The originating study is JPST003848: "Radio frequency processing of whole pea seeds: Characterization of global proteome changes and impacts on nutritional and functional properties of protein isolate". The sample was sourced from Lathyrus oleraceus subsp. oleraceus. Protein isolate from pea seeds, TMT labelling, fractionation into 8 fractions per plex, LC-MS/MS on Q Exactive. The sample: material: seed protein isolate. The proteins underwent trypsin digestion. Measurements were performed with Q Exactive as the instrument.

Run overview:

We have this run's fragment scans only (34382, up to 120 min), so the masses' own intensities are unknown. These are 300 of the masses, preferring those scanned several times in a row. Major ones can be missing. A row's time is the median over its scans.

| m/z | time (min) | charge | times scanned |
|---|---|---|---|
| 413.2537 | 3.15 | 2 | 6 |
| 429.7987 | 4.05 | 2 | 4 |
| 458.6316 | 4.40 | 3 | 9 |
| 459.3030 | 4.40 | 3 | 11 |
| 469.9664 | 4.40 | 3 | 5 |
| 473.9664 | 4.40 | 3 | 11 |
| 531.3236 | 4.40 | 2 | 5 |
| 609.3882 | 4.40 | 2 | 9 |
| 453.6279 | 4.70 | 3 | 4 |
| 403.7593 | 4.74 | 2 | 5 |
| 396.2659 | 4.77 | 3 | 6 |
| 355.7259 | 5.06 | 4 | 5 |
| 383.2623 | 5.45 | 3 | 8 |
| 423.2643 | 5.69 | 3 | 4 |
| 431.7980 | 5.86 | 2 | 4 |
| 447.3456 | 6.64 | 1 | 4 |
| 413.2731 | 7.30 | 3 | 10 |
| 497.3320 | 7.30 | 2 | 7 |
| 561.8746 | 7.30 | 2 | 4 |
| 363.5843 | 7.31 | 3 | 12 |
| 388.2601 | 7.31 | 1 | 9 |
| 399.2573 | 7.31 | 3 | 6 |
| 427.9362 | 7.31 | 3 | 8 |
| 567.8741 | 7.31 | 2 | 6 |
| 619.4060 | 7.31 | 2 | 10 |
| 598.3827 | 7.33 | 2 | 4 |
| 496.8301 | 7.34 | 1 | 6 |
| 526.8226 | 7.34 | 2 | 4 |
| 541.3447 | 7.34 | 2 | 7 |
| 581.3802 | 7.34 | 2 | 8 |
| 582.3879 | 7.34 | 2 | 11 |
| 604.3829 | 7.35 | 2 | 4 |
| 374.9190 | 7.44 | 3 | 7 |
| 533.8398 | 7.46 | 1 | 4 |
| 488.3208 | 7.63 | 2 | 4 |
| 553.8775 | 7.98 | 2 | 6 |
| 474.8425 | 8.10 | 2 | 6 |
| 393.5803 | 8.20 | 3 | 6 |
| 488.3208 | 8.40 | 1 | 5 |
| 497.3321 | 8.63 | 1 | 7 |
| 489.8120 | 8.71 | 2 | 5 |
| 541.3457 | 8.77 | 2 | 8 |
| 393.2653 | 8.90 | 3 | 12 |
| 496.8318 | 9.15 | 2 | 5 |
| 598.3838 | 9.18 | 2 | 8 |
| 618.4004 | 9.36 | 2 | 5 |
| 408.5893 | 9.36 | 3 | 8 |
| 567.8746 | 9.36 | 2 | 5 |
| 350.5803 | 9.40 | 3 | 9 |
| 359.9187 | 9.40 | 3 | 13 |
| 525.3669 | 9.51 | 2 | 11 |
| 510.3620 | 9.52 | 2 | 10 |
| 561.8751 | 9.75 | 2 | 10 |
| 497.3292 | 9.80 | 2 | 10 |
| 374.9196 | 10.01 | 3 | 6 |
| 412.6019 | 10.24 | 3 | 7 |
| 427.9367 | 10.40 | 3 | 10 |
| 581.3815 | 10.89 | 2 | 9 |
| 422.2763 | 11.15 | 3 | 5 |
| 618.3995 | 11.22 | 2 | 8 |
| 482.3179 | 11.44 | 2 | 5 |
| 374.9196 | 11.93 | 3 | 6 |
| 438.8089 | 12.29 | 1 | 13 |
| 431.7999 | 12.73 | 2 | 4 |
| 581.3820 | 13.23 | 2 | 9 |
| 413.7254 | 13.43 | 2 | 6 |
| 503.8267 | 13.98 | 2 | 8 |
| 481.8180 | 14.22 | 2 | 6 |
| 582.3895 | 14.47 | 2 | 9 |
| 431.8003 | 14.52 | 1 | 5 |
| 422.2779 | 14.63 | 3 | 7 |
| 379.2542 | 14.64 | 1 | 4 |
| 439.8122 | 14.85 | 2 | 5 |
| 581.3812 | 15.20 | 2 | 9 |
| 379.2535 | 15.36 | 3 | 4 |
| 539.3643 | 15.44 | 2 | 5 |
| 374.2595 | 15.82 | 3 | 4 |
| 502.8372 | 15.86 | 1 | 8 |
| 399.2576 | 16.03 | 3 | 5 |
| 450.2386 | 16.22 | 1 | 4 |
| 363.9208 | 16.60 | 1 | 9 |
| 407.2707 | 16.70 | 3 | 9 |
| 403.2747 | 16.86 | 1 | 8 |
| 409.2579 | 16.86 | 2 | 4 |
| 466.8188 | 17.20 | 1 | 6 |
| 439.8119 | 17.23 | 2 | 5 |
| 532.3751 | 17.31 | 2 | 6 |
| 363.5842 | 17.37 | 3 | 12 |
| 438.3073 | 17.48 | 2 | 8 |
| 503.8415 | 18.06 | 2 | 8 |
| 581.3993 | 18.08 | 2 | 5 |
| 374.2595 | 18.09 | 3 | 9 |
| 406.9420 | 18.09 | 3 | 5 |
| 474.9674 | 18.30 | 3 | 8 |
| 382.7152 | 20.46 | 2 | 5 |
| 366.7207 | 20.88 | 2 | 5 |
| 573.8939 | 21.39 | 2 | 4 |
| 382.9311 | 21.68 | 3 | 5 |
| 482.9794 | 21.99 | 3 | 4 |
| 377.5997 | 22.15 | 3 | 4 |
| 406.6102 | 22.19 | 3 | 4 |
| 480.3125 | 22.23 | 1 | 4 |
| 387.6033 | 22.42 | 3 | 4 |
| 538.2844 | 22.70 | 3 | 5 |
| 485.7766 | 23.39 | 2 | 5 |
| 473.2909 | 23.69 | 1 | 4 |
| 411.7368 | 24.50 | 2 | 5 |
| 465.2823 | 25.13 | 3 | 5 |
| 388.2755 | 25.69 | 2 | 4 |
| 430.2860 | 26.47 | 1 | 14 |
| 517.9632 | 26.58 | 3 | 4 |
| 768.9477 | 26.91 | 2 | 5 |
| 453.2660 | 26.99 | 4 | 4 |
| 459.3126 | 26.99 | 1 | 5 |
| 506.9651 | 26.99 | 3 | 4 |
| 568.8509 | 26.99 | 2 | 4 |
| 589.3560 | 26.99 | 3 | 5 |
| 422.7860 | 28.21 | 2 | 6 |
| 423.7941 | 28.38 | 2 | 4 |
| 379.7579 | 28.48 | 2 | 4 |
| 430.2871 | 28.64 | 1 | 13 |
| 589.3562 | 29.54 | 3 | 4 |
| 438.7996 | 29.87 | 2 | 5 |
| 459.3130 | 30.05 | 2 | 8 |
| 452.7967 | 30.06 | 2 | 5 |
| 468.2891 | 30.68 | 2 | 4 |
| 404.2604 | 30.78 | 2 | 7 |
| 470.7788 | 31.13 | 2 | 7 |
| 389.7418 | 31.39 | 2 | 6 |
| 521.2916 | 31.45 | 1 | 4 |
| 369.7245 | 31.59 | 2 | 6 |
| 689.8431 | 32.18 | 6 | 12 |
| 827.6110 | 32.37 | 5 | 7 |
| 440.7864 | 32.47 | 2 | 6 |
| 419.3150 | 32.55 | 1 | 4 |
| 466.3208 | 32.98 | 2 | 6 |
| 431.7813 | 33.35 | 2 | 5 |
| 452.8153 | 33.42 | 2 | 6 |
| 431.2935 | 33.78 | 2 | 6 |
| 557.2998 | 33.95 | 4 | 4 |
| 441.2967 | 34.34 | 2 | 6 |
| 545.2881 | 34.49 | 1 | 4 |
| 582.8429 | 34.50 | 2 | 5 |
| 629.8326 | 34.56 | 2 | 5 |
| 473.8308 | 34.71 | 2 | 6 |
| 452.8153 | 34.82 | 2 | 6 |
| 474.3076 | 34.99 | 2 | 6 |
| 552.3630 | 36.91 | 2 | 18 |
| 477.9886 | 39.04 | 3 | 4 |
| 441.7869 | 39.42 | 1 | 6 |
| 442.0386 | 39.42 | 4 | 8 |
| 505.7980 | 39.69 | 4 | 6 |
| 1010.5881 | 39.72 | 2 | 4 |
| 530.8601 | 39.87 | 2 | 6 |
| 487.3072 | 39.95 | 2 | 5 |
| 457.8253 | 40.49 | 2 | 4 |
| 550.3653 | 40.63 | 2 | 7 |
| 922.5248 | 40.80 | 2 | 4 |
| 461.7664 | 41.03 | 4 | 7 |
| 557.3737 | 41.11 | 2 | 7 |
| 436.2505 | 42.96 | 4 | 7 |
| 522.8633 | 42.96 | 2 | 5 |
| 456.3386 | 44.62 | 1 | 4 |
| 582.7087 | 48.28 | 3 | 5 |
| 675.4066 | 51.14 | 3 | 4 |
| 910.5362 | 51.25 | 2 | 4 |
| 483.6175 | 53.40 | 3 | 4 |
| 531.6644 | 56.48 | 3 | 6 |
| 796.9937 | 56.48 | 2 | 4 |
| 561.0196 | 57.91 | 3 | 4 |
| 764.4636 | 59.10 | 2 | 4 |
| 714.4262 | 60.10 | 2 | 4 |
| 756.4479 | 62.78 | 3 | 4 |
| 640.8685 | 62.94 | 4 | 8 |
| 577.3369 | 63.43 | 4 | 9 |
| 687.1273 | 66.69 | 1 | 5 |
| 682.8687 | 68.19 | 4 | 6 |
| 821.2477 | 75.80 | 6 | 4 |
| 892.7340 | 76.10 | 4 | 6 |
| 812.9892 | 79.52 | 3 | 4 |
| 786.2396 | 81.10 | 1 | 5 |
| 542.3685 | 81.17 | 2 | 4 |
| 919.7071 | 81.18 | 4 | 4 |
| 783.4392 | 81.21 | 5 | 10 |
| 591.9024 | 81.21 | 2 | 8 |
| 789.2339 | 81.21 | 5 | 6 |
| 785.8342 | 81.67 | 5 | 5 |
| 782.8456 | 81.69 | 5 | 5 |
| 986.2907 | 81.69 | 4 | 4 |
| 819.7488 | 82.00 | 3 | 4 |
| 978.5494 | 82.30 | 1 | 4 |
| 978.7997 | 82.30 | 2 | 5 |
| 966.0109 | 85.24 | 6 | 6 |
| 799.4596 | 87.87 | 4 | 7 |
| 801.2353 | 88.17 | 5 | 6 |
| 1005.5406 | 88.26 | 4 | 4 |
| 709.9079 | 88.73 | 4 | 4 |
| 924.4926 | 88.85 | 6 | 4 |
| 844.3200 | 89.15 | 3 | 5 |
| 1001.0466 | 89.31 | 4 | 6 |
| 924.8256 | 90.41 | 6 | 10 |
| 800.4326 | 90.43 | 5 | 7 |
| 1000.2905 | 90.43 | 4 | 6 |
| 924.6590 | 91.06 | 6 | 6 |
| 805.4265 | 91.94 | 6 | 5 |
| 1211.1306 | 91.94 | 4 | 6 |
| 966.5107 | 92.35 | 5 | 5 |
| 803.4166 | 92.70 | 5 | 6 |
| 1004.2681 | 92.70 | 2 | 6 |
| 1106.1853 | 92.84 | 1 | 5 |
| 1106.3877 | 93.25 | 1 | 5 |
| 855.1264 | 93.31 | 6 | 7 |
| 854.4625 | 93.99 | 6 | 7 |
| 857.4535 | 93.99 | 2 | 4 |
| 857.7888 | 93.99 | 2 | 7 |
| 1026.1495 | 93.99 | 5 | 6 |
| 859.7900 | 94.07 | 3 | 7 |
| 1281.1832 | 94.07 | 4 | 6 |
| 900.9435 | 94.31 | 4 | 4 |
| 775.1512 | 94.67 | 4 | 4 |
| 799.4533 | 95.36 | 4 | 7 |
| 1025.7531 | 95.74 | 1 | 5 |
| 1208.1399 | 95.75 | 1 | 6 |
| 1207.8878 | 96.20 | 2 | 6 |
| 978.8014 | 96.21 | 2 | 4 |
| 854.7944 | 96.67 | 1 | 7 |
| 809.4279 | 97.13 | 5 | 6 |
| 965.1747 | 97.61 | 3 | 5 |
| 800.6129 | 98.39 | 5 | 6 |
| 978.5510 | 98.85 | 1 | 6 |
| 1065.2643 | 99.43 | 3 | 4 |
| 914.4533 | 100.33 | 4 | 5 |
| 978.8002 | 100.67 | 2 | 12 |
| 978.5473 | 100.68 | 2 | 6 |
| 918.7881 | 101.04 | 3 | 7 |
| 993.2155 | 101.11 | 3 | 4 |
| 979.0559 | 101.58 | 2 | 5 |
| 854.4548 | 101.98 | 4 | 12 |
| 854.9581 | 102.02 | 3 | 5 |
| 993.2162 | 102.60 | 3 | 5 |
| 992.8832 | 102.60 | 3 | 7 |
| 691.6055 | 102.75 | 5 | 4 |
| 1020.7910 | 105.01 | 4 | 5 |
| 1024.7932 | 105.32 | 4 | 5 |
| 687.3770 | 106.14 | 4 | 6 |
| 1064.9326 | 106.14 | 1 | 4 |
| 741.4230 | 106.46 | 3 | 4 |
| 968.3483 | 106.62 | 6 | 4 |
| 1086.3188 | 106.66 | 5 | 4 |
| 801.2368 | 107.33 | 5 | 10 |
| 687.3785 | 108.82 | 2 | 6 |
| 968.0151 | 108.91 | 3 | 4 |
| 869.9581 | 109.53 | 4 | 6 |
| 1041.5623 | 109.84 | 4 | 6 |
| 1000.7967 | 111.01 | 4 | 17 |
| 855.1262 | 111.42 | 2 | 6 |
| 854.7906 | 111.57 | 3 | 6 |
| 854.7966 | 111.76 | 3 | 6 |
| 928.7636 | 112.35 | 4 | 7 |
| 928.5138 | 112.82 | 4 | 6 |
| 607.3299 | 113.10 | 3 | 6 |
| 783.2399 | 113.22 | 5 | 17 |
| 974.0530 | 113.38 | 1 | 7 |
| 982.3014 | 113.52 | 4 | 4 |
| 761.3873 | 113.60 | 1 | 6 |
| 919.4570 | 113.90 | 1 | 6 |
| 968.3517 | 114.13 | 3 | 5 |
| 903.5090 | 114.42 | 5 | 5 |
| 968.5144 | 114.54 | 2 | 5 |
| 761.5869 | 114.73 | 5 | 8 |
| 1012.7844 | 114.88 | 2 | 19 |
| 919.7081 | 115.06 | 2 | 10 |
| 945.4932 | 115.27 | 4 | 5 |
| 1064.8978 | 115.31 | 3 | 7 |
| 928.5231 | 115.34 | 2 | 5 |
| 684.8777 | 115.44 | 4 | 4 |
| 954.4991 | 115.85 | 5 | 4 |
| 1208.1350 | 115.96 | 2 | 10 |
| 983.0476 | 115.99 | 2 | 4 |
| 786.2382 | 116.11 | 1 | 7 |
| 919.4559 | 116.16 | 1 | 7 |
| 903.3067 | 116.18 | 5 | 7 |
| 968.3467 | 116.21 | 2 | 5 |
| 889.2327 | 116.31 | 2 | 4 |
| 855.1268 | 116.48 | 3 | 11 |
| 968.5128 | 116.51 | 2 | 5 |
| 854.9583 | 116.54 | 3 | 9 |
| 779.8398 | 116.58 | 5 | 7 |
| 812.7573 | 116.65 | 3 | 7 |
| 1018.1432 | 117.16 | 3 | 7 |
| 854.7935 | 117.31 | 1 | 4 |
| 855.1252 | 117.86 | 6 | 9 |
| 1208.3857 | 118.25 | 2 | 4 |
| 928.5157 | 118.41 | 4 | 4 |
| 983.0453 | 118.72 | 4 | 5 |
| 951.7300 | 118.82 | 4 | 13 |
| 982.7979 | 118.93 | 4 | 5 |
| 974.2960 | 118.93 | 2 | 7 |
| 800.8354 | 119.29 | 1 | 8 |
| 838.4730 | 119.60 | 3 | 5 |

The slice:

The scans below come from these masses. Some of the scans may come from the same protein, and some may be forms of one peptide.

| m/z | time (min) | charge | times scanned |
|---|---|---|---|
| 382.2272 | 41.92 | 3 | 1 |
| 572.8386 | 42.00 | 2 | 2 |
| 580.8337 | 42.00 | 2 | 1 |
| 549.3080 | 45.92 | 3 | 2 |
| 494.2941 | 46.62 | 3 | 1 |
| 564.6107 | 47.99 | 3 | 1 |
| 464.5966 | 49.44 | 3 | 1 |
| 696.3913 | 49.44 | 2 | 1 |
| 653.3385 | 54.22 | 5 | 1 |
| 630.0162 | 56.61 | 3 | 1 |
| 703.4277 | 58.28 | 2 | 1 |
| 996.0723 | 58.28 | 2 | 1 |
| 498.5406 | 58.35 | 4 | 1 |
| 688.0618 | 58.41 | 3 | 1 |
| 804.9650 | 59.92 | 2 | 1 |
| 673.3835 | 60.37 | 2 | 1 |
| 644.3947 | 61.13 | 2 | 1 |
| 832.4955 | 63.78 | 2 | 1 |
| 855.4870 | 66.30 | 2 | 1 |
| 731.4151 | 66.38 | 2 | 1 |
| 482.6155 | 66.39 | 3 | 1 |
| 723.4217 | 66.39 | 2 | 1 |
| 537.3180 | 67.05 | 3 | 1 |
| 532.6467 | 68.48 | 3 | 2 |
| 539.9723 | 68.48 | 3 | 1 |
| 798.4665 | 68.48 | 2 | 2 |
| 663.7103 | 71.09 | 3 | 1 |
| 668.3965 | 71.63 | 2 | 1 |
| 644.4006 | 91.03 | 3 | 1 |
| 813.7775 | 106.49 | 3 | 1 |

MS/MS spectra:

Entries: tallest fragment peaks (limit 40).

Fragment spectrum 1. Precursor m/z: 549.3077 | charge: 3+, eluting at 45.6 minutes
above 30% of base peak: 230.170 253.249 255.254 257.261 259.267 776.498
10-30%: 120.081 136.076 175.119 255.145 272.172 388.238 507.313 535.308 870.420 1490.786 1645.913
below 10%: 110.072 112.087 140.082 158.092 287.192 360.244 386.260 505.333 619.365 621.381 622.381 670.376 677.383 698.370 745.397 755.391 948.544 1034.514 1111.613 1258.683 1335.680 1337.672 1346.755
Possible sequences: {"[+229.1629]-GTFYGN[+0.9840]FK[+229.1629]PR": "99%"}
Assigned peaks:
230.17	intact tag
776.50	y4+
870.42	b6+
535.31	b3+
136.08	imm(Y)
1645.91	prec+
120.08	imm(F)
175.12	y1+
255.15	y2-NH3+
507.31	a3+
388.24	b2+
272.17	y2+
360.24	a2+
948.54	y6+
287.19	b1+
670.38	a4+
698.37	b4+
158.09	y1-NH3+
677.38	int(GN[+0.9840]FK[+229.1629])
1111.61	y7+
112.09	imm(R-NH3)
1258.68	y8+
755.39	b5+

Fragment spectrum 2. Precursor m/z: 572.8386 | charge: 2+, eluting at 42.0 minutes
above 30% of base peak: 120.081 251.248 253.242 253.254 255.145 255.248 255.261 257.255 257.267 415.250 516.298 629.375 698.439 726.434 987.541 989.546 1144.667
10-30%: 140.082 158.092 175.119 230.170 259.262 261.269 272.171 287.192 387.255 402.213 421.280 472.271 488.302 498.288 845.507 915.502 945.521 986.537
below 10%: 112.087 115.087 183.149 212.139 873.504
Possible sequences: {"[+229.1629]-GQTPLFPR": "99%"}
Assigned peaks:
1144.67	prec+
516.30	b3+
726.43	b5+
255.15	y2-NH3+
120.08	imm(F)
698.44	a5+
415.25	b2+
629.38	y5+
230.17	intact tag
272.17	y2+
175.12	y1+
488.30	a3+
845.51	a6+
402.21	y3-NH3+
498.29	b3-H2O+
287.19	b1+
387.26	a2+
158.09	y1-NH3+
873.50	b6+
112.09	imm(R-NH3)

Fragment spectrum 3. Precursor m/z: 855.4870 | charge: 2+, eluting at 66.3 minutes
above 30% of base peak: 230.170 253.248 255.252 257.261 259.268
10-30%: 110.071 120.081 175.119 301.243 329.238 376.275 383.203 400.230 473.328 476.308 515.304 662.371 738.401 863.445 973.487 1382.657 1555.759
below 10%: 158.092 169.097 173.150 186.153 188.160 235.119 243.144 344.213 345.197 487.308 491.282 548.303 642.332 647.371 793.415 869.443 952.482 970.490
Possible sequences: {"[+229.1629]-NFGVTDFINPK[+229.1629]": "90%"}
Assigned peaks:
230.17	intact tag
473.33	y2+
120.08	imm(F)
863.45	b6+
376.28	y1+
548.30	b3+
344.21	b1+
647.37	b4+
491.28	b2+
Likely interfering peptide: [+229.1629]-VFFDMTVGGQPAGR (2+), giving y1+ 175.12, y4+ 400.23, b2+ 476.31, y7+ 642.33, b4+ 738.40, b5+ 869.44, b6+ 970.49, y10+ 973.49, y13+ 1382.66

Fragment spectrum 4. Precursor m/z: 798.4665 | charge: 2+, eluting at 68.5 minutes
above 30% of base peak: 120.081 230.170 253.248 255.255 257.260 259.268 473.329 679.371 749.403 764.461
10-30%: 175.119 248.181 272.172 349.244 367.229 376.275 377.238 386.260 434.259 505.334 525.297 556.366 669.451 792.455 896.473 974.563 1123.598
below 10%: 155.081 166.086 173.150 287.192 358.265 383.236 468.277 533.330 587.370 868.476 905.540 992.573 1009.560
Relative to scan 3, the neutral mass is about 114.04 Da lighter. The peaks in common include that scan's y1+ and y2+. Shifted by that mass: scan 3's b2+ to 377.24 (b1+ here), b3+ to 434.26 (b2+ here), b4+ to 533.33 (b3+ here), b6+ to 749.40 (b5+ here).
Possible sequences: {"[+229.1629]-FGVTDFINPK[+229.1629]": "99%"}
Assigned peaks:
230.17	intact tag
120.08	imm(F)
749.40	b5+
473.33	y2+
376.28	y1+
896.47	b6+
434.26	b2+
377.24	b1+
1123.60	b8+
349.24	a1+
505.33	a3+
358.27	y1-H2O+
587.37	y3+
533.33	b3+
1009.56	b7+
868.48	a6+

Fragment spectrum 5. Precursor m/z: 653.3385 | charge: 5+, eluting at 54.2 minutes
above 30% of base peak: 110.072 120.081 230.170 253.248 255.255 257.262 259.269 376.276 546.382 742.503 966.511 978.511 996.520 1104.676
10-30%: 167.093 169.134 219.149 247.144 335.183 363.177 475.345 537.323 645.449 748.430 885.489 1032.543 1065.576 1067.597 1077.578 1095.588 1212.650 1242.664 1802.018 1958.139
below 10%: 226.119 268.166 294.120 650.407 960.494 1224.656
Possible sequences: {"[+229.1629]-GQPVHHFVGTSTFSEYTVVHAGC[+45.9877]VAK[+229.1629]": "60%"}
Assigned peaks:
110.07	imm(H)
546.38	y3+
376.28	y1+
230.17	intact tag
120.08	imm(F)
885.49	b6+
748.43	b5+
1242.66	y10-NH3+
960.49	y7+

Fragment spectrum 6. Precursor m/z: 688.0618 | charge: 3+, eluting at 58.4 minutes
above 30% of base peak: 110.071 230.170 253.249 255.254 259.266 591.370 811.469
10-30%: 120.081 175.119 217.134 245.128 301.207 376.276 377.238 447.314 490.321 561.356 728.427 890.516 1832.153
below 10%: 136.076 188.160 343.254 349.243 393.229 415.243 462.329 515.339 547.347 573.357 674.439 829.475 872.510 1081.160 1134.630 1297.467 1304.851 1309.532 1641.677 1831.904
Possible sequences: {"[+229.1629]-FITHTVPFSEINK[+229.1629]A": "99%"}
Assigned peaks:
230.17	intact tag
110.07	imm(H)
811.47	b5-H2O+
591.37	b3+
561.36	y3+
377.24	b1+
890.52	y6+
728.43	b4+
447.31	y2+
120.08	imm(F)
490.32	b2+
573.36	b3-H2O+
1134.63	y8+
462.33	a2+
349.24	a1+
872.51	y6-H2O+
415.24	b5++
829.48	b5+
674.44	y4+

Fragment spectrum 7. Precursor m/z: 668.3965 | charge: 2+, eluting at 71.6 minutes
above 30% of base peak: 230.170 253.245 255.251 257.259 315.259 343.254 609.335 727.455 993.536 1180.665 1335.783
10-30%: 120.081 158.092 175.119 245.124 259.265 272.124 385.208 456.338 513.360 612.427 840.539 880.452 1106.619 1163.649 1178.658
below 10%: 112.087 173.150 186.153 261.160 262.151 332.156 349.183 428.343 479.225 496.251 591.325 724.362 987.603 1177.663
Possible sequences: {"[+229.1629]-IIGVDLFSSR": "99%"}
Assigned peaks:
230.17	intact tag
727.46	b5+
609.34	y5+
1335.78	prec+
343.25	b1+
315.26	a1+
993.54	y9+
120.08	imm(F)
175.12	y1+
513.36	b3+
840.54	b6+
880.45	y8+
385.21	int(IGVD)
456.34	b2+
158.09	y1-NH3+
612.43	b4+
272.12	int(GVD)
245.12	y2-NH3+
332.16	y3-NH3+
262.15	y2+
479.23	y4-NH3+
496.25	y4+
591.33	y5-H2O+
987.60	b7+
724.36	y6+
112.09	imm(R-NH3)
261.16	int(LF)
428.34	a2+
349.18	y3+

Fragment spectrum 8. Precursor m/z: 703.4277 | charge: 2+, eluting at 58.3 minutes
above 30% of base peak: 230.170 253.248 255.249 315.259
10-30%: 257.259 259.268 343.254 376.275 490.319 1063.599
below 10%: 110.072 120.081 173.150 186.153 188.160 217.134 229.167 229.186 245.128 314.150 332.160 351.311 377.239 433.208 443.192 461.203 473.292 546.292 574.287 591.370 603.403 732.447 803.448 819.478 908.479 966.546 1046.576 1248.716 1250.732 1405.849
Possible sequences: {"[+229.1629]-IPFSEINK[+229.1629]": "99%"}
Assigned peaks:
230.17	intact tag
315.26	a1+
1063.60	y7+
343.25	b1+
490.32	y2+
376.28	y1+
603.40	y3+
819.48	y5+
461.20	int(PFSE)
1405.85	prec+
966.55	y6+
732.45	y4+
332.16	int(PFS)
803.45	b5+
1046.58	y7-NH3+
120.08	imm(F)
473.29	y2-NH3+
314.15	int(PFS-H2O)
574.29	int(PFSEI)

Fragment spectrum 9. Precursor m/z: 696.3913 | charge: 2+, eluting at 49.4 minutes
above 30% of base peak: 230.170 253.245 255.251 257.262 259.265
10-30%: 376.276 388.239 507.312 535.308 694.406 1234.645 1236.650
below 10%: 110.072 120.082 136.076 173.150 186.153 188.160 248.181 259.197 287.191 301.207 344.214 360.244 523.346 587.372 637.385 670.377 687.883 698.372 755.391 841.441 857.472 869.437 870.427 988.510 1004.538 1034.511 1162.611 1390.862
Compared with scan 1, this peptide measures about 254.13 Da lighter. Shared peaks include scan 1's b1+, b2+, b3+, b4+ and b5+. Shifted by that mass: that scan's y6+ to 694.41 (y4+ here), y7+ to 857.47 (y5+ here), y8+ to 1004.54 (y6+ here).
Possible sequences: {"[+229.1629]-GTFYGNFK[+229.1629]": "99%"}
Assigned peaks:
230.17	intact tag
535.31	b3+
507.31	a3+
388.24	b2+
376.28	y1+
694.41	y4+
287.19	b1+
869.44	b6+
857.47	y5+
698.37	b4+
360.24	a2+
670.38	a4+
523.35	y2+
841.44	a6+
755.39	b5+
1004.54	y6+
120.08	imm(F)
637.39	y3+
259.20	a1+
136.08	imm(Y)
687.88	prec-NH3++

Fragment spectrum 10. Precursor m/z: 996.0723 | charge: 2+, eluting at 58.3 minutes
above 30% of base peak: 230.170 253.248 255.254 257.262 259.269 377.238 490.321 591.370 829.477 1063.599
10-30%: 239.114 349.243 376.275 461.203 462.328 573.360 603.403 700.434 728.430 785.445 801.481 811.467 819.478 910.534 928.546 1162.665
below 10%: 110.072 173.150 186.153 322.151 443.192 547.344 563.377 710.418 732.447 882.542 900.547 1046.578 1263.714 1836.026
Against scan 6, this peptide measures about 71.03 Da lighter. The peaks in common include scan 6's b1+, b2+, b3+, b4+ and b5+. Moved by the same mass: that scan's y2+ to 376.28 (y1+ here), y4+ to 603.40 (y3+ here), y6+ to 819.48 (y5+ here), y8+ to 1063.60 (y7+ here).
Possible sequences: {"[+229.1629]-FITHTVPFSEINK[+229.1629]": "99%"}
Assigned peaks:
230.17	intact tag
377.24	b1+
490.32	b2+
1063.60	y7+
591.37	b3+
829.48	b5+
811.47	b5-H2O+
728.43	b4+
349.24	a1+
376.28	y1+
462.33	a2+
700.43	a4+
603.40	y3+
239.11	int(TH)
910.53	b6-H2O+
801.48	a5+
928.55	b6+
819.48	y5+
573.36	b3-H2O+
1162.67	y8+
461.20	int(PFSE)
1263.71	y9+
732.45	y4+
710.42	b4-H2O+
110.07	imm(H)
563.38	a3+
1046.58	y7-NH3+
900.55	a6+

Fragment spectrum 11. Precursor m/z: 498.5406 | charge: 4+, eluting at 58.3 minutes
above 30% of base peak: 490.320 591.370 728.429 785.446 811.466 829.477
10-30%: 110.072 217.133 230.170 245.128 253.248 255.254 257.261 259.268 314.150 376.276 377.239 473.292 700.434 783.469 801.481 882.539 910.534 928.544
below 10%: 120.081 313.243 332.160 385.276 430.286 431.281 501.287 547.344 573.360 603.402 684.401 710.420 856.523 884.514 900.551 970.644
The same neutral mass as scan 10, in a different charge state and at about the same time. The peaks in common include scan 10's b1+, b2+, b3+, b4+, b5+, b6+, y1+ and y3+.
Possible sequences: {"[+229.1629]-FITHTVPFSEINK[+229.1629]": "99%"}
Assigned peaks:
811.47	b5-H2O+
490.32	b2+
829.48	b5+
728.43	b4+
591.37	b3+
230.17	intact tag
376.28	y1+
910.53	b6-H2O+
217.13	int(PF-CO)
110.07	imm(H)
700.43	a4+
314.15	int(PFS-H2O)
928.54	b6+
377.24	b1+
473.29	y2-NH3+
801.48	a5+
245.13	int(PF)
120.08	imm(F)
573.36	b3-H2O+
332.16	int(PFS)
710.42	b4-H2O+
603.40	y3+
900.55	a6+

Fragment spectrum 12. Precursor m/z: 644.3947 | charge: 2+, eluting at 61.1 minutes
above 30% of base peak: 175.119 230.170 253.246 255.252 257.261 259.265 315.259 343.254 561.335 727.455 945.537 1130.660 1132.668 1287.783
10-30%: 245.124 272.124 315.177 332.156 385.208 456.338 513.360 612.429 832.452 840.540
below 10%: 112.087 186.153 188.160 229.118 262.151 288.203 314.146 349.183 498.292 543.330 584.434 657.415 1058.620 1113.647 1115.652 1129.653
Possible sequences: {"[+229.1629]-IIGVDLVSSR": "99%"}
Assigned peaks:
230.17	intact tag
727.46	b5+
561.34	y5+
1287.78	prec+
343.25	b1+
315.26	a1+
945.54	y9+
175.12	y1+
840.54	b6+
832.45	y8+
385.21	int(IGVD)
513.36	b3+
456.34	b2+
332.16	y3-NH3+
272.12	int(GVD)
612.43	b4+
245.12	y2-NH3+
262.15	y2+
349.18	y3+
543.33	y5-H2O+
112.09	imm(R-NH3)
584.43	a4+
229.12	int(DL)

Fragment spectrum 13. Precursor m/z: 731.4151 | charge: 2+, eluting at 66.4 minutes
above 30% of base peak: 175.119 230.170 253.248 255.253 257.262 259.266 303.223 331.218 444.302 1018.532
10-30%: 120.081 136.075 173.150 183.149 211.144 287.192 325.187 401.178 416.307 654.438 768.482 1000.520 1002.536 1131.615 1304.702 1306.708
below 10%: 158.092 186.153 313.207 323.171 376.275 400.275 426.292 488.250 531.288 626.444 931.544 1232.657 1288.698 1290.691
Possible sequences: unknown

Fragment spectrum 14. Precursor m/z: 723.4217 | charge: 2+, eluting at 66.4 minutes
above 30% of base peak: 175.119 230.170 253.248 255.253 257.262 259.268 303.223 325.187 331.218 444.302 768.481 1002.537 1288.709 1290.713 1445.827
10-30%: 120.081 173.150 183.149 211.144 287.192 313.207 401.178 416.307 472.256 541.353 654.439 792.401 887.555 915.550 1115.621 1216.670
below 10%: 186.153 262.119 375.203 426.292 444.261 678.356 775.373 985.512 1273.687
Possible sequences: {"[+229.1629]-TLPINFLNER": "99%"}
Assigned peaks:
331.22	b1+
444.30	b2+
1002.54	y8+
230.17	intact tag
768.48	b5+
175.12	y1+
1445.83	prec+
325.19	int(PIN)
303.22	a1+
120.08	imm(F)
654.44	b4+
472.26	int(PINF)
416.31	a2+
183.15	int(LP-CO)
1115.62	y9+
541.35	b3+
915.55	b6+
792.40	y6+
211.14	int(LP)
401.18	y3-NH3+
887.56	a6+
985.51	y8-NH3+
375.20	int(INF)
775.37	y6-NH3+
678.36	y5+
262.12	int(NF)
426.29	b2-H2O+

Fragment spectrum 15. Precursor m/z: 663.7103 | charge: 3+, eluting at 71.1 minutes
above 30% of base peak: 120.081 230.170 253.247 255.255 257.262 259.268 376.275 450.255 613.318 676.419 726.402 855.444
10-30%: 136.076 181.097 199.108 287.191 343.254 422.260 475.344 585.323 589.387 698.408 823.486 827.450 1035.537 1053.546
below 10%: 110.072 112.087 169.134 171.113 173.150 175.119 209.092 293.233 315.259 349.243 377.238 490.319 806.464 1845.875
Possible sequences: {"[+229.1629]-GYYIEPTIFSNVK[+229.1629]": "99%"}
Assigned peaks:
613.32	b3+
230.17	intact tag
855.44	b5+
376.28	y1+
726.40	b4+
120.08	imm(F)
676.42	y4+
450.26	b2+
585.32	a3+
1035.54	b7-H2O+
475.34	y2+
181.10	int(PT-H2O)
589.39	y3+
823.49	y5+
827.45	a5+
422.26	a2+
698.41	a4+
136.08	imm(Y)
1053.55	b7+
199.11	int(PT)
287.19	b1+
171.11	int(PT-CO)
806.46	y5-NH3+

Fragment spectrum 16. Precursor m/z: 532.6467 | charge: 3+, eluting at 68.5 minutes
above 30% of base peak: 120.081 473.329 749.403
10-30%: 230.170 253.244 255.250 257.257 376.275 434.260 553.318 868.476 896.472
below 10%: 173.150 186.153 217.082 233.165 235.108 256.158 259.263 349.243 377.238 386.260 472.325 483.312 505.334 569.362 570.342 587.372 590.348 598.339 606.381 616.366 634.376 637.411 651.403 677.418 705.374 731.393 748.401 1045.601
The same neutral mass as scan 4, in a different charge state and at about the same time. Recurring here: scan 4's b1+, b2+, b5+, b6+, y1+, y2+ and y3+.
Possible sequences: {"[+229.1629]-FGVTDFINPK[+229.1629]": "99%"}
Assigned peaks:
749.40	b5+
473.33	y2+
120.08	imm(F)
376.28	y1+
230.17	intact tag
434.26	b2+
896.47	b6+
868.48	a6+
505.33	a3+
587.37	y3+
634.38	b4+
377.24	b1+
616.37	b4-H2O+
349.24	a1+
731.39	b5-H2O+
570.34	y3-NH3+
217.08	int(TD)
606.38	a4+
569.36	y3-H2O+

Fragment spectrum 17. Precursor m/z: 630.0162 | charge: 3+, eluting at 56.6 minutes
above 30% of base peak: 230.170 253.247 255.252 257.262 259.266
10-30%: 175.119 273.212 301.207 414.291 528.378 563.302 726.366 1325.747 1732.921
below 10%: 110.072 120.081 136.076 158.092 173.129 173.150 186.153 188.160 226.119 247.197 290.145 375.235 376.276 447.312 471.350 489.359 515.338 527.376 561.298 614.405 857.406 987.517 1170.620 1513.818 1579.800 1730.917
Possible sequences: {"[+229.1629]-AFDYMLK[+229.1629]GESIR": "99%"}
Assigned peaks:
230.17	intact tag
175.12	y1+
563.30	b3+
301.21	b1+
1325.75	y9+
726.37	b4+
273.21	a1+
136.08	imm(Y)
857.41	b5+
120.08	imm(F)
1513.82	b9+
158.09	y1-NH3+
375.24	y3+
561.30	y5+

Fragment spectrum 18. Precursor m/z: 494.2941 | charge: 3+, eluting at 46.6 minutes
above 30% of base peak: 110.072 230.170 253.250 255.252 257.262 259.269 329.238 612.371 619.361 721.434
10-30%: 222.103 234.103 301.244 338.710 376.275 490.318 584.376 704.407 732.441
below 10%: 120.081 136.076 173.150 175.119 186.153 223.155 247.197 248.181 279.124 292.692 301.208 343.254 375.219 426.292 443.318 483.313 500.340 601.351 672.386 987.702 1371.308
Possible sequences: {"[+229.1629]-VPWHIEGGK[+229.1629]": "99%"}
Assigned peaks:
230.17	intact tag
329.24	b1+
110.07	imm(H)
619.36	y4+
612.37	b3+
490.32	y3+
376.28	y1+
301.24	a1+
732.44	y5+
584.38	a3+
426.29	b2+
601.35	y4-H2O+
375.22	b4++

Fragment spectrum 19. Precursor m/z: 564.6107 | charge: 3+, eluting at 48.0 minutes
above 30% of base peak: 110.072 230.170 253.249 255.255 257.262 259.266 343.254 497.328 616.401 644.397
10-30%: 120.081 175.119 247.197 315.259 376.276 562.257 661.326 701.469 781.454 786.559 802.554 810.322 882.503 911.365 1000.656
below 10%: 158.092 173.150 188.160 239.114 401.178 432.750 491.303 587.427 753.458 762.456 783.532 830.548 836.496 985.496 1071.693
Possible sequences: {"[+229.1629]-LPGFHTC[+45.9877]VGSGGER": "90%"}
Assigned peaks:
110.07	imm(H)
230.17	intact tag
644.40	b4+
343.25	b1+
616.40	a4+
497.33	b3+
315.26	a1+
562.26	y6+
175.12	y1+
810.32	y8+
120.08	imm(F)
911.37	y9+
661.33	y7+
781.45	b5+
882.50	b6+
753.46	a5+
432.75	b6-H2O++
158.09	y1-NH3+
401.18	y4-NH3+
239.11	int(HT)

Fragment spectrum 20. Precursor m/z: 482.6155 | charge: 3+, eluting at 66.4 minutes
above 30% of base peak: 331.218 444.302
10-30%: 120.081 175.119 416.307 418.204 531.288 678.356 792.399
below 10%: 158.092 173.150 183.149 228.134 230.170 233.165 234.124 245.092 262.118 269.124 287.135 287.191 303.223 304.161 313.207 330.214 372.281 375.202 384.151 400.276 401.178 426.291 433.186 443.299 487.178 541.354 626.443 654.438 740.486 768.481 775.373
The same neutral mass as scan 14, in a different charge state and at about the same time. Shared peaks include that scan's b1+, b2+, b3+, b4+, b5+, y1+, y5+ and y6+.
Possible sequences: {"[+229.1629]-TLPINFLNER": "99%"}
Assigned peaks:
444.30	b2+
331.22	b1+
120.08	imm(F)
792.40	y6+
416.31	a2+
531.29	y4+
418.20	y3+
175.12	y1+
678.36	y5+
654.44	b4+
775.37	y6-NH3+
234.12	int(NF-CO)
426.29	b2-H2O+
401.18	y3-NH3+
768.48	b5+
230.17	intact tag
303.22	a1+
541.35	b3+
626.44	a4+
262.12	int(NF)
158.09	y1-NH3+
375.20	int(INF)
304.16	y2+
287.14	y2-NH3+
228.13	int(IN)
740.49	a5+

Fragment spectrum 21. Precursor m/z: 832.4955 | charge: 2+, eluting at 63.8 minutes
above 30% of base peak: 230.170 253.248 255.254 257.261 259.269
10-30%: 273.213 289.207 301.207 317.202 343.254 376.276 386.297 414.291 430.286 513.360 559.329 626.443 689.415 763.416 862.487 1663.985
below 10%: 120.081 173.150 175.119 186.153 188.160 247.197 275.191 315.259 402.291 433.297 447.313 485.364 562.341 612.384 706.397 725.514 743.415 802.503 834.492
Possible sequences: {"[+229.1629]-LTDFGVIGANAK[+229.1629]": "99%"}
Assigned peaks:
230.17	intact tag
559.33	b3+
862.49	b6+
763.42	b5+
376.28	y1+
1663.99	prec+
430.29	y2-NH3+
343.25	b1+
689.42	y5+
834.49	a6+
315.26	a1+
802.50	y6+
120.08	imm(F)
447.31	y2+
706.40	b4+

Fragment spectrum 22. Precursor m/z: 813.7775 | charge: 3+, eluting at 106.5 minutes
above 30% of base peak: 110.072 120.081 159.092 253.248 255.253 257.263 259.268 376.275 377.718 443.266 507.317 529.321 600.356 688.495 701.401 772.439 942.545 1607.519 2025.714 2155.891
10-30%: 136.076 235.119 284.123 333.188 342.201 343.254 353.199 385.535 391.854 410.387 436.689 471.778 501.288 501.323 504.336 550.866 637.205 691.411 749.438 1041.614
Possible sequences: {"[+229.1629]-EAAVTALGVISEGC[+45.9877]LELMK[+229.1629] with an M+1 precursor": "90%"}
Assigned peaks:
600.36	b4+
942.55	b8+
376.28	y1+
772.44	b6+
701.40	b5+
507.32	y2+
1041.61	b9+
749.44	y4+
501.29	b3+

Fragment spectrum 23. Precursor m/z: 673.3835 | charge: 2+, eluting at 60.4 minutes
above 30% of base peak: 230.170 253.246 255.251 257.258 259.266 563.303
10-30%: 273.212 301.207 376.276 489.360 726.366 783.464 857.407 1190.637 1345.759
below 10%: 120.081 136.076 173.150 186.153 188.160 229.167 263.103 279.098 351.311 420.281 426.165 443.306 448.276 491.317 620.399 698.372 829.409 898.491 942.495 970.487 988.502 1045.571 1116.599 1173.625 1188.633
Relative to scan 17, this peptide measures about 542.27 Da lighter. Recurring here: scan 17's b1+, b3+, b4+ and b5+. Moved by the same mass: that scan's y9+ to 783.46 (y4+ here).
Possible sequences: {"[+229.1629]-AFDYMLK[+229.1629]": "99%"}
Assigned peaks:
563.30	b3+
230.17	intact tag
726.37	b4+
301.21	b1+
857.41	b5+
376.28	y1+
1345.76	prec+
783.46	y4+
273.21	a1+
489.36	y2+
620.40	y3+
448.28	b2+
698.37	a4+
829.41	a5+
970.49	b6+
420.28	a2+
898.49	y5+
426.17	int(FDY)
136.08	imm(Y)
942.50	a6+
120.08	imm(F)

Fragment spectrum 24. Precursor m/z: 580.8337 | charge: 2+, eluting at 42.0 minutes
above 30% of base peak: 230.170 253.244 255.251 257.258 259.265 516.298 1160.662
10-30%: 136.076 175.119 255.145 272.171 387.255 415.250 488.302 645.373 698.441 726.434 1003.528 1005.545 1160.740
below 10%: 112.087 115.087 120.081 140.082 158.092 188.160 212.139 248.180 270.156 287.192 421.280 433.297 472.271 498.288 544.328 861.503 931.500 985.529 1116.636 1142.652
Possible sequences: {"[+229.1629]-GQTP[+15.9949]LFPR": "40%"}
Assigned peaks:
516.30	b3+
1160.66	prec+
230.17	intact tag
415.25	b2+
255.15	y2-NH3+
175.12	y1+
272.17	y2+
488.30	a3+
645.37	y5+
387.26	a2+
120.08	imm(F)
287.19	b1+
498.29	b3-H2O+
112.09	imm(R-NH3)
158.09	y1-NH3+

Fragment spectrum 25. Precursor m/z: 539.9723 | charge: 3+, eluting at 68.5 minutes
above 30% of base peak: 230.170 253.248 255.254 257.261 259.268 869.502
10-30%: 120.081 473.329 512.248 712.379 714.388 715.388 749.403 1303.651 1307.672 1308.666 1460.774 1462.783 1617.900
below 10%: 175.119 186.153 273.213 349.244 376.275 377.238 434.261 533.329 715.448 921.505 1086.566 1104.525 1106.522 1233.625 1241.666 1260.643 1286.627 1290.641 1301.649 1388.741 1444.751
Possible sequences: no peptide assigned

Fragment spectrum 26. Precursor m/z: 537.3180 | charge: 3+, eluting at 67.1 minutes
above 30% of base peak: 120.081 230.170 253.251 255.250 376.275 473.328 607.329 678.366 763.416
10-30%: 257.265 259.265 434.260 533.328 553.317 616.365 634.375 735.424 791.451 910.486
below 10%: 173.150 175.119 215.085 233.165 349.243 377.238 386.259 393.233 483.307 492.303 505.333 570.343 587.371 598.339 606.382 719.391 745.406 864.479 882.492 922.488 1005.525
Possible sequences: no reliable match

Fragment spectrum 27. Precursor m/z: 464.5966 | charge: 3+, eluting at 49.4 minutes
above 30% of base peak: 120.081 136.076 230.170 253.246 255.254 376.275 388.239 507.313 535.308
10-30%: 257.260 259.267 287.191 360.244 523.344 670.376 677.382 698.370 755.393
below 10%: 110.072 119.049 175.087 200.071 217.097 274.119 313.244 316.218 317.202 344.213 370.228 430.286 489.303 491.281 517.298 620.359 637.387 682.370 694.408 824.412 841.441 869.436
The same neutral mass as scan 9, at another charge and at about the same time. Recurring here: scan 9's b3+, b4+, b5+, b6+, y1+, y2+, y3+ and y4+.
Possible sequences: {"[+229.1629]-GTFYGNFK[+229.1629]": "99%"}
Assigned peaks:
136.08	imm(Y)
535.31	b3+
376.28	y1+
388.24	b2+
507.31	a3+
120.08	imm(F)
230.17	intact tag
360.24	a2+
523.34	y2+
677.38	y4-NH3+
287.19	b1+
670.38	a4+
698.37	b4+
755.39	b5+
620.36	y3-NH3+
517.30	b3-H2O+
637.39	y3+
694.41	y4+
370.23	b2-H2O+
869.44	b6+
841.44	a6+

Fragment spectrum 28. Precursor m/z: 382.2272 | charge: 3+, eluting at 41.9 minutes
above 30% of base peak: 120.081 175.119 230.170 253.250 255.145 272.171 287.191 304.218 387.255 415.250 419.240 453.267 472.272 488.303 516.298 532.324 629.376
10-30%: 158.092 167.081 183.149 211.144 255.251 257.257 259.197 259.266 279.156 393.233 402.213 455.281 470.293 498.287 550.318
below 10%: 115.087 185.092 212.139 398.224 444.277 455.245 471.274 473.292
The same neutral mass as scan 2, in a different charge state and at about the same time. The peaks in common include that scan's b1+, b2+, b3+, y1+, y2+ and y5+.
Possible sequences: {"[+229.1629]-GQTPLFPR": "99%"}
Assigned peaks:
415.25	b2+
287.19	b1+
387.26	a2+
255.15	y2-NH3+
532.32	y4+
175.12	y1+
419.24	y3+
272.17	y2+
516.30	b3+
629.38	y5+
230.17	intact tag
488.30	a3+
120.08	imm(F)
183.15	int(PL-CO)
211.14	int(PL)
259.20	a1+
498.29	b3-H2O+
158.09	y1-NH3+
402.21	y3-NH3+
398.22	b2-NH3+

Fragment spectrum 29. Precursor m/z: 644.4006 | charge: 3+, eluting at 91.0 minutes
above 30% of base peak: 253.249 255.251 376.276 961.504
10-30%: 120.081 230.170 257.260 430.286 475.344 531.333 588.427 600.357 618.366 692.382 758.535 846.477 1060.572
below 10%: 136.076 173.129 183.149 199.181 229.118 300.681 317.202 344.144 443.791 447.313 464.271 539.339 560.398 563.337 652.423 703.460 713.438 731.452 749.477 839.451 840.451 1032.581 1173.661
Possible sequences: {"[+229.1629]-SITSIDDVLIGLVK[+229.1629]": "99%"}
Assigned peaks:
961.50	b7+
376.28	y1+
475.34	y2+
618.37	b4+
230.17	intact tag
1060.57	b8+
531.33	b3+
600.36	b4-H2O+
846.48	b6+
430.29	b2+
758.54	y5+
588.43	y3+
317.20	b1+
731.45	b5+
1173.66	b9+
713.44	b5-H2O+
1032.58	a8+
703.46	a5+
229.12	int(ID)
344.14	int(IDD)

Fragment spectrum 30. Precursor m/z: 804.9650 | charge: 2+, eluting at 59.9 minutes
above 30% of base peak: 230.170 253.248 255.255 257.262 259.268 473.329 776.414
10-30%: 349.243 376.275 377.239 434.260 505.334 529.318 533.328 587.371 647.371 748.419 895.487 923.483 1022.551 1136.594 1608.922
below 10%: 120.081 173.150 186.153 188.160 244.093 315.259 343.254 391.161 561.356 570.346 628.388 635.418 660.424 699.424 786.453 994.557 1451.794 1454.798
Possible sequences: {"[+229.1629]-FGVNEFVNPK[+229.1629]": "99%"}
Assigned peaks:
230.17	intact tag
473.33	y2+
776.41	b5+
923.48	b6+
434.26	b2+
376.28	y1+
1608.92	prec+
748.42	a5+
647.37	b4+
895.49	a6+
1136.59	b8+
505.33	a3+
377.24	b1+
587.37	y3+
349.24	a1+
533.33	b3+
1022.55	b7+
120.08	imm(F)
994.56	a7+
391.16	int(NEF)
570.35	y3-NH3+

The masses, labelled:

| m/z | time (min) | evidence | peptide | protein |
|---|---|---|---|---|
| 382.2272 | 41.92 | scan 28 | [+229.1629]-GQTPLFPR | Alcohol dehydrogenase 1 (P12886) |
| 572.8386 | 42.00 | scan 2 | [+229.1629]-GQTPLFPR | Alcohol dehydrogenase 1 (P12886) |
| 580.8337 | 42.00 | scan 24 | [+229.1629]-GQTP[+15.9949]LFPR (only a guess) | Alcohol dehydrogenase 1 (P12886), if the peptide is right |
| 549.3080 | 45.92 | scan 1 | [+229.1629]-GTFYGN[+0.9840]FK[+229.1629]PR | a variant or close relative of Alcohol dehydrogenase 1 (P12886) |
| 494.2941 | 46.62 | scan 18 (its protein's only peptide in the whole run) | [+229.1629]-VPWHIEGGK[+229.1629] | Methyltransferase PMT26 (A0A9D4VK60) (rests on one peptide) |
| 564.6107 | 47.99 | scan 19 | [+229.1629]-LPGFHTC[+45.9877]VGSGGER | Monodehydroascorbate reductase (Q40977) |
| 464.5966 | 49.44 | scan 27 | [+229.1629]-GTFYGNFK[+229.1629] | a variant or close relative of Alcohol dehydrogenase 1 (P12886) |
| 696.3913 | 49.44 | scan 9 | [+229.1629]-GTFYGNFK[+229.1629] | a variant or close relative of Alcohol dehydrogenase 1 (P12886) |
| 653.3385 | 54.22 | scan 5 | [+229.1629]-GQPVHHFVGTSTFSEYTVVHAGC[+45.9877]VAK[+229.1629] (uncertain) | Alcohol dehydrogenase 1 (P12886), if the peptide is right |
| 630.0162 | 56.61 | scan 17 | [+229.1629]-AFDYMLK[+229.1629]GESIR | Alcohol dehydrogenase 1 (P12886) |
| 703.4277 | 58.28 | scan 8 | [+229.1629]-IPFSEINK[+229.1629] | a variant or close relative of Alcohol dehydrogenase 1 (P12886) |
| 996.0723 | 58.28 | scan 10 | [+229.1629]-FITHTVPFSEINK[+229.1629] | Alcohol dehydrogenase 1 (P12886) |
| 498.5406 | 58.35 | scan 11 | [+229.1629]-FITHTVPFSEINK[+229.1629] | Alcohol dehydrogenase 1 (P12886) |
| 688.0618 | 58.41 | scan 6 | [+229.1629]-FITHTVPFSEINK[+229.1629]A | Alcohol dehydrogenase 1 (P12886) |
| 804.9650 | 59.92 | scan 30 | [+229.1629]-FGVNEFVNPK[+229.1629] | Alcohol dehydrogenase 1 (P12886) |
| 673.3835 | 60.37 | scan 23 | [+229.1629]-AFDYMLK[+229.1629] | Alcohol dehydrogenase 1 (P12886) |
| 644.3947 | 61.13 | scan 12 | [+229.1629]-IIGVDLVSSR | Alcohol dehydrogenase 1 (P12886) |
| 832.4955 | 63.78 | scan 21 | [+229.1629]-LTDFGVIGANAK[+229.1629] | Monodehydroascorbate reductase (Q40977) |
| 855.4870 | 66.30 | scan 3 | [+229.1629]-NFGVTDFINPK[+229.1629] | a variant or close relative of Alcohol dehydrogenase 1 (P12886) |
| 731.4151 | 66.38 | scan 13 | unknown | - |
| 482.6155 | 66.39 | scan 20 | [+229.1629]-TLPINFLNER | a variant or close relative of Alcohol dehydrogenase 1 (P12886) |
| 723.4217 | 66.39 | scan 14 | [+229.1629]-TLPINFLNER | a variant or close relative of Alcohol dehydrogenase 1 (P12886) |
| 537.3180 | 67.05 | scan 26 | unknown | - |
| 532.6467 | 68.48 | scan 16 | [+229.1629]-FGVTDFINPK[+229.1629] | a variant or close relative of Alcohol dehydrogenase 1 (P12886) |
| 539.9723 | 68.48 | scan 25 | unknown | - |
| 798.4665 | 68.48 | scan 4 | [+229.1629]-FGVTDFINPK[+229.1629] | a variant or close relative of Alcohol dehydrogenase 1 (P12886) |
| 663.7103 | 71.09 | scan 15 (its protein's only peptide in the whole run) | [+229.1629]-GYYIEPTIFSNVK[+229.1629] | Aldehyde dehydrogenase 1 (A0A9D4YQ55) (rests on one peptide) |
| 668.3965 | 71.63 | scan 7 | [+229.1629]-IIGVDLFSSR | a variant or close relative of Alcohol dehydrogenase 1 (P12886) |
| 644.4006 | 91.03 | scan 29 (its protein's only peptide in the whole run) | [+229.1629]-SITSIDDVLIGLVK[+229.1629] | V-type proton ATPase subunit H (A0A9D5AQX7) (rests on one peptide) |
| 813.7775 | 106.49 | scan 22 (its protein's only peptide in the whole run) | [+229.1629]-EAAVTALGVISEGC[+45.9877]LELMK[+229.1629] with an M+1 precursor | Importin N-terminal domain-containing protein (A0A9D5BRD9) (rests on one peptide) |

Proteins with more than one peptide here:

- Scans 1, 2, 3, 4, 6, 7, 8, 9, 10, 11, 12, 14, 16, 17, 20, 23, 27, 28 and 30: 14 peptides of Alcohol dehydrogenase 1 (P12886) or of its close relatives. Scans 5 and 24 may belong here too.
- Scans 19 and 21: 2 peptides of Monodehydroascorbate reductase (Q40977). These scans cover residues 62-75 and 128-139 of its 433 residues.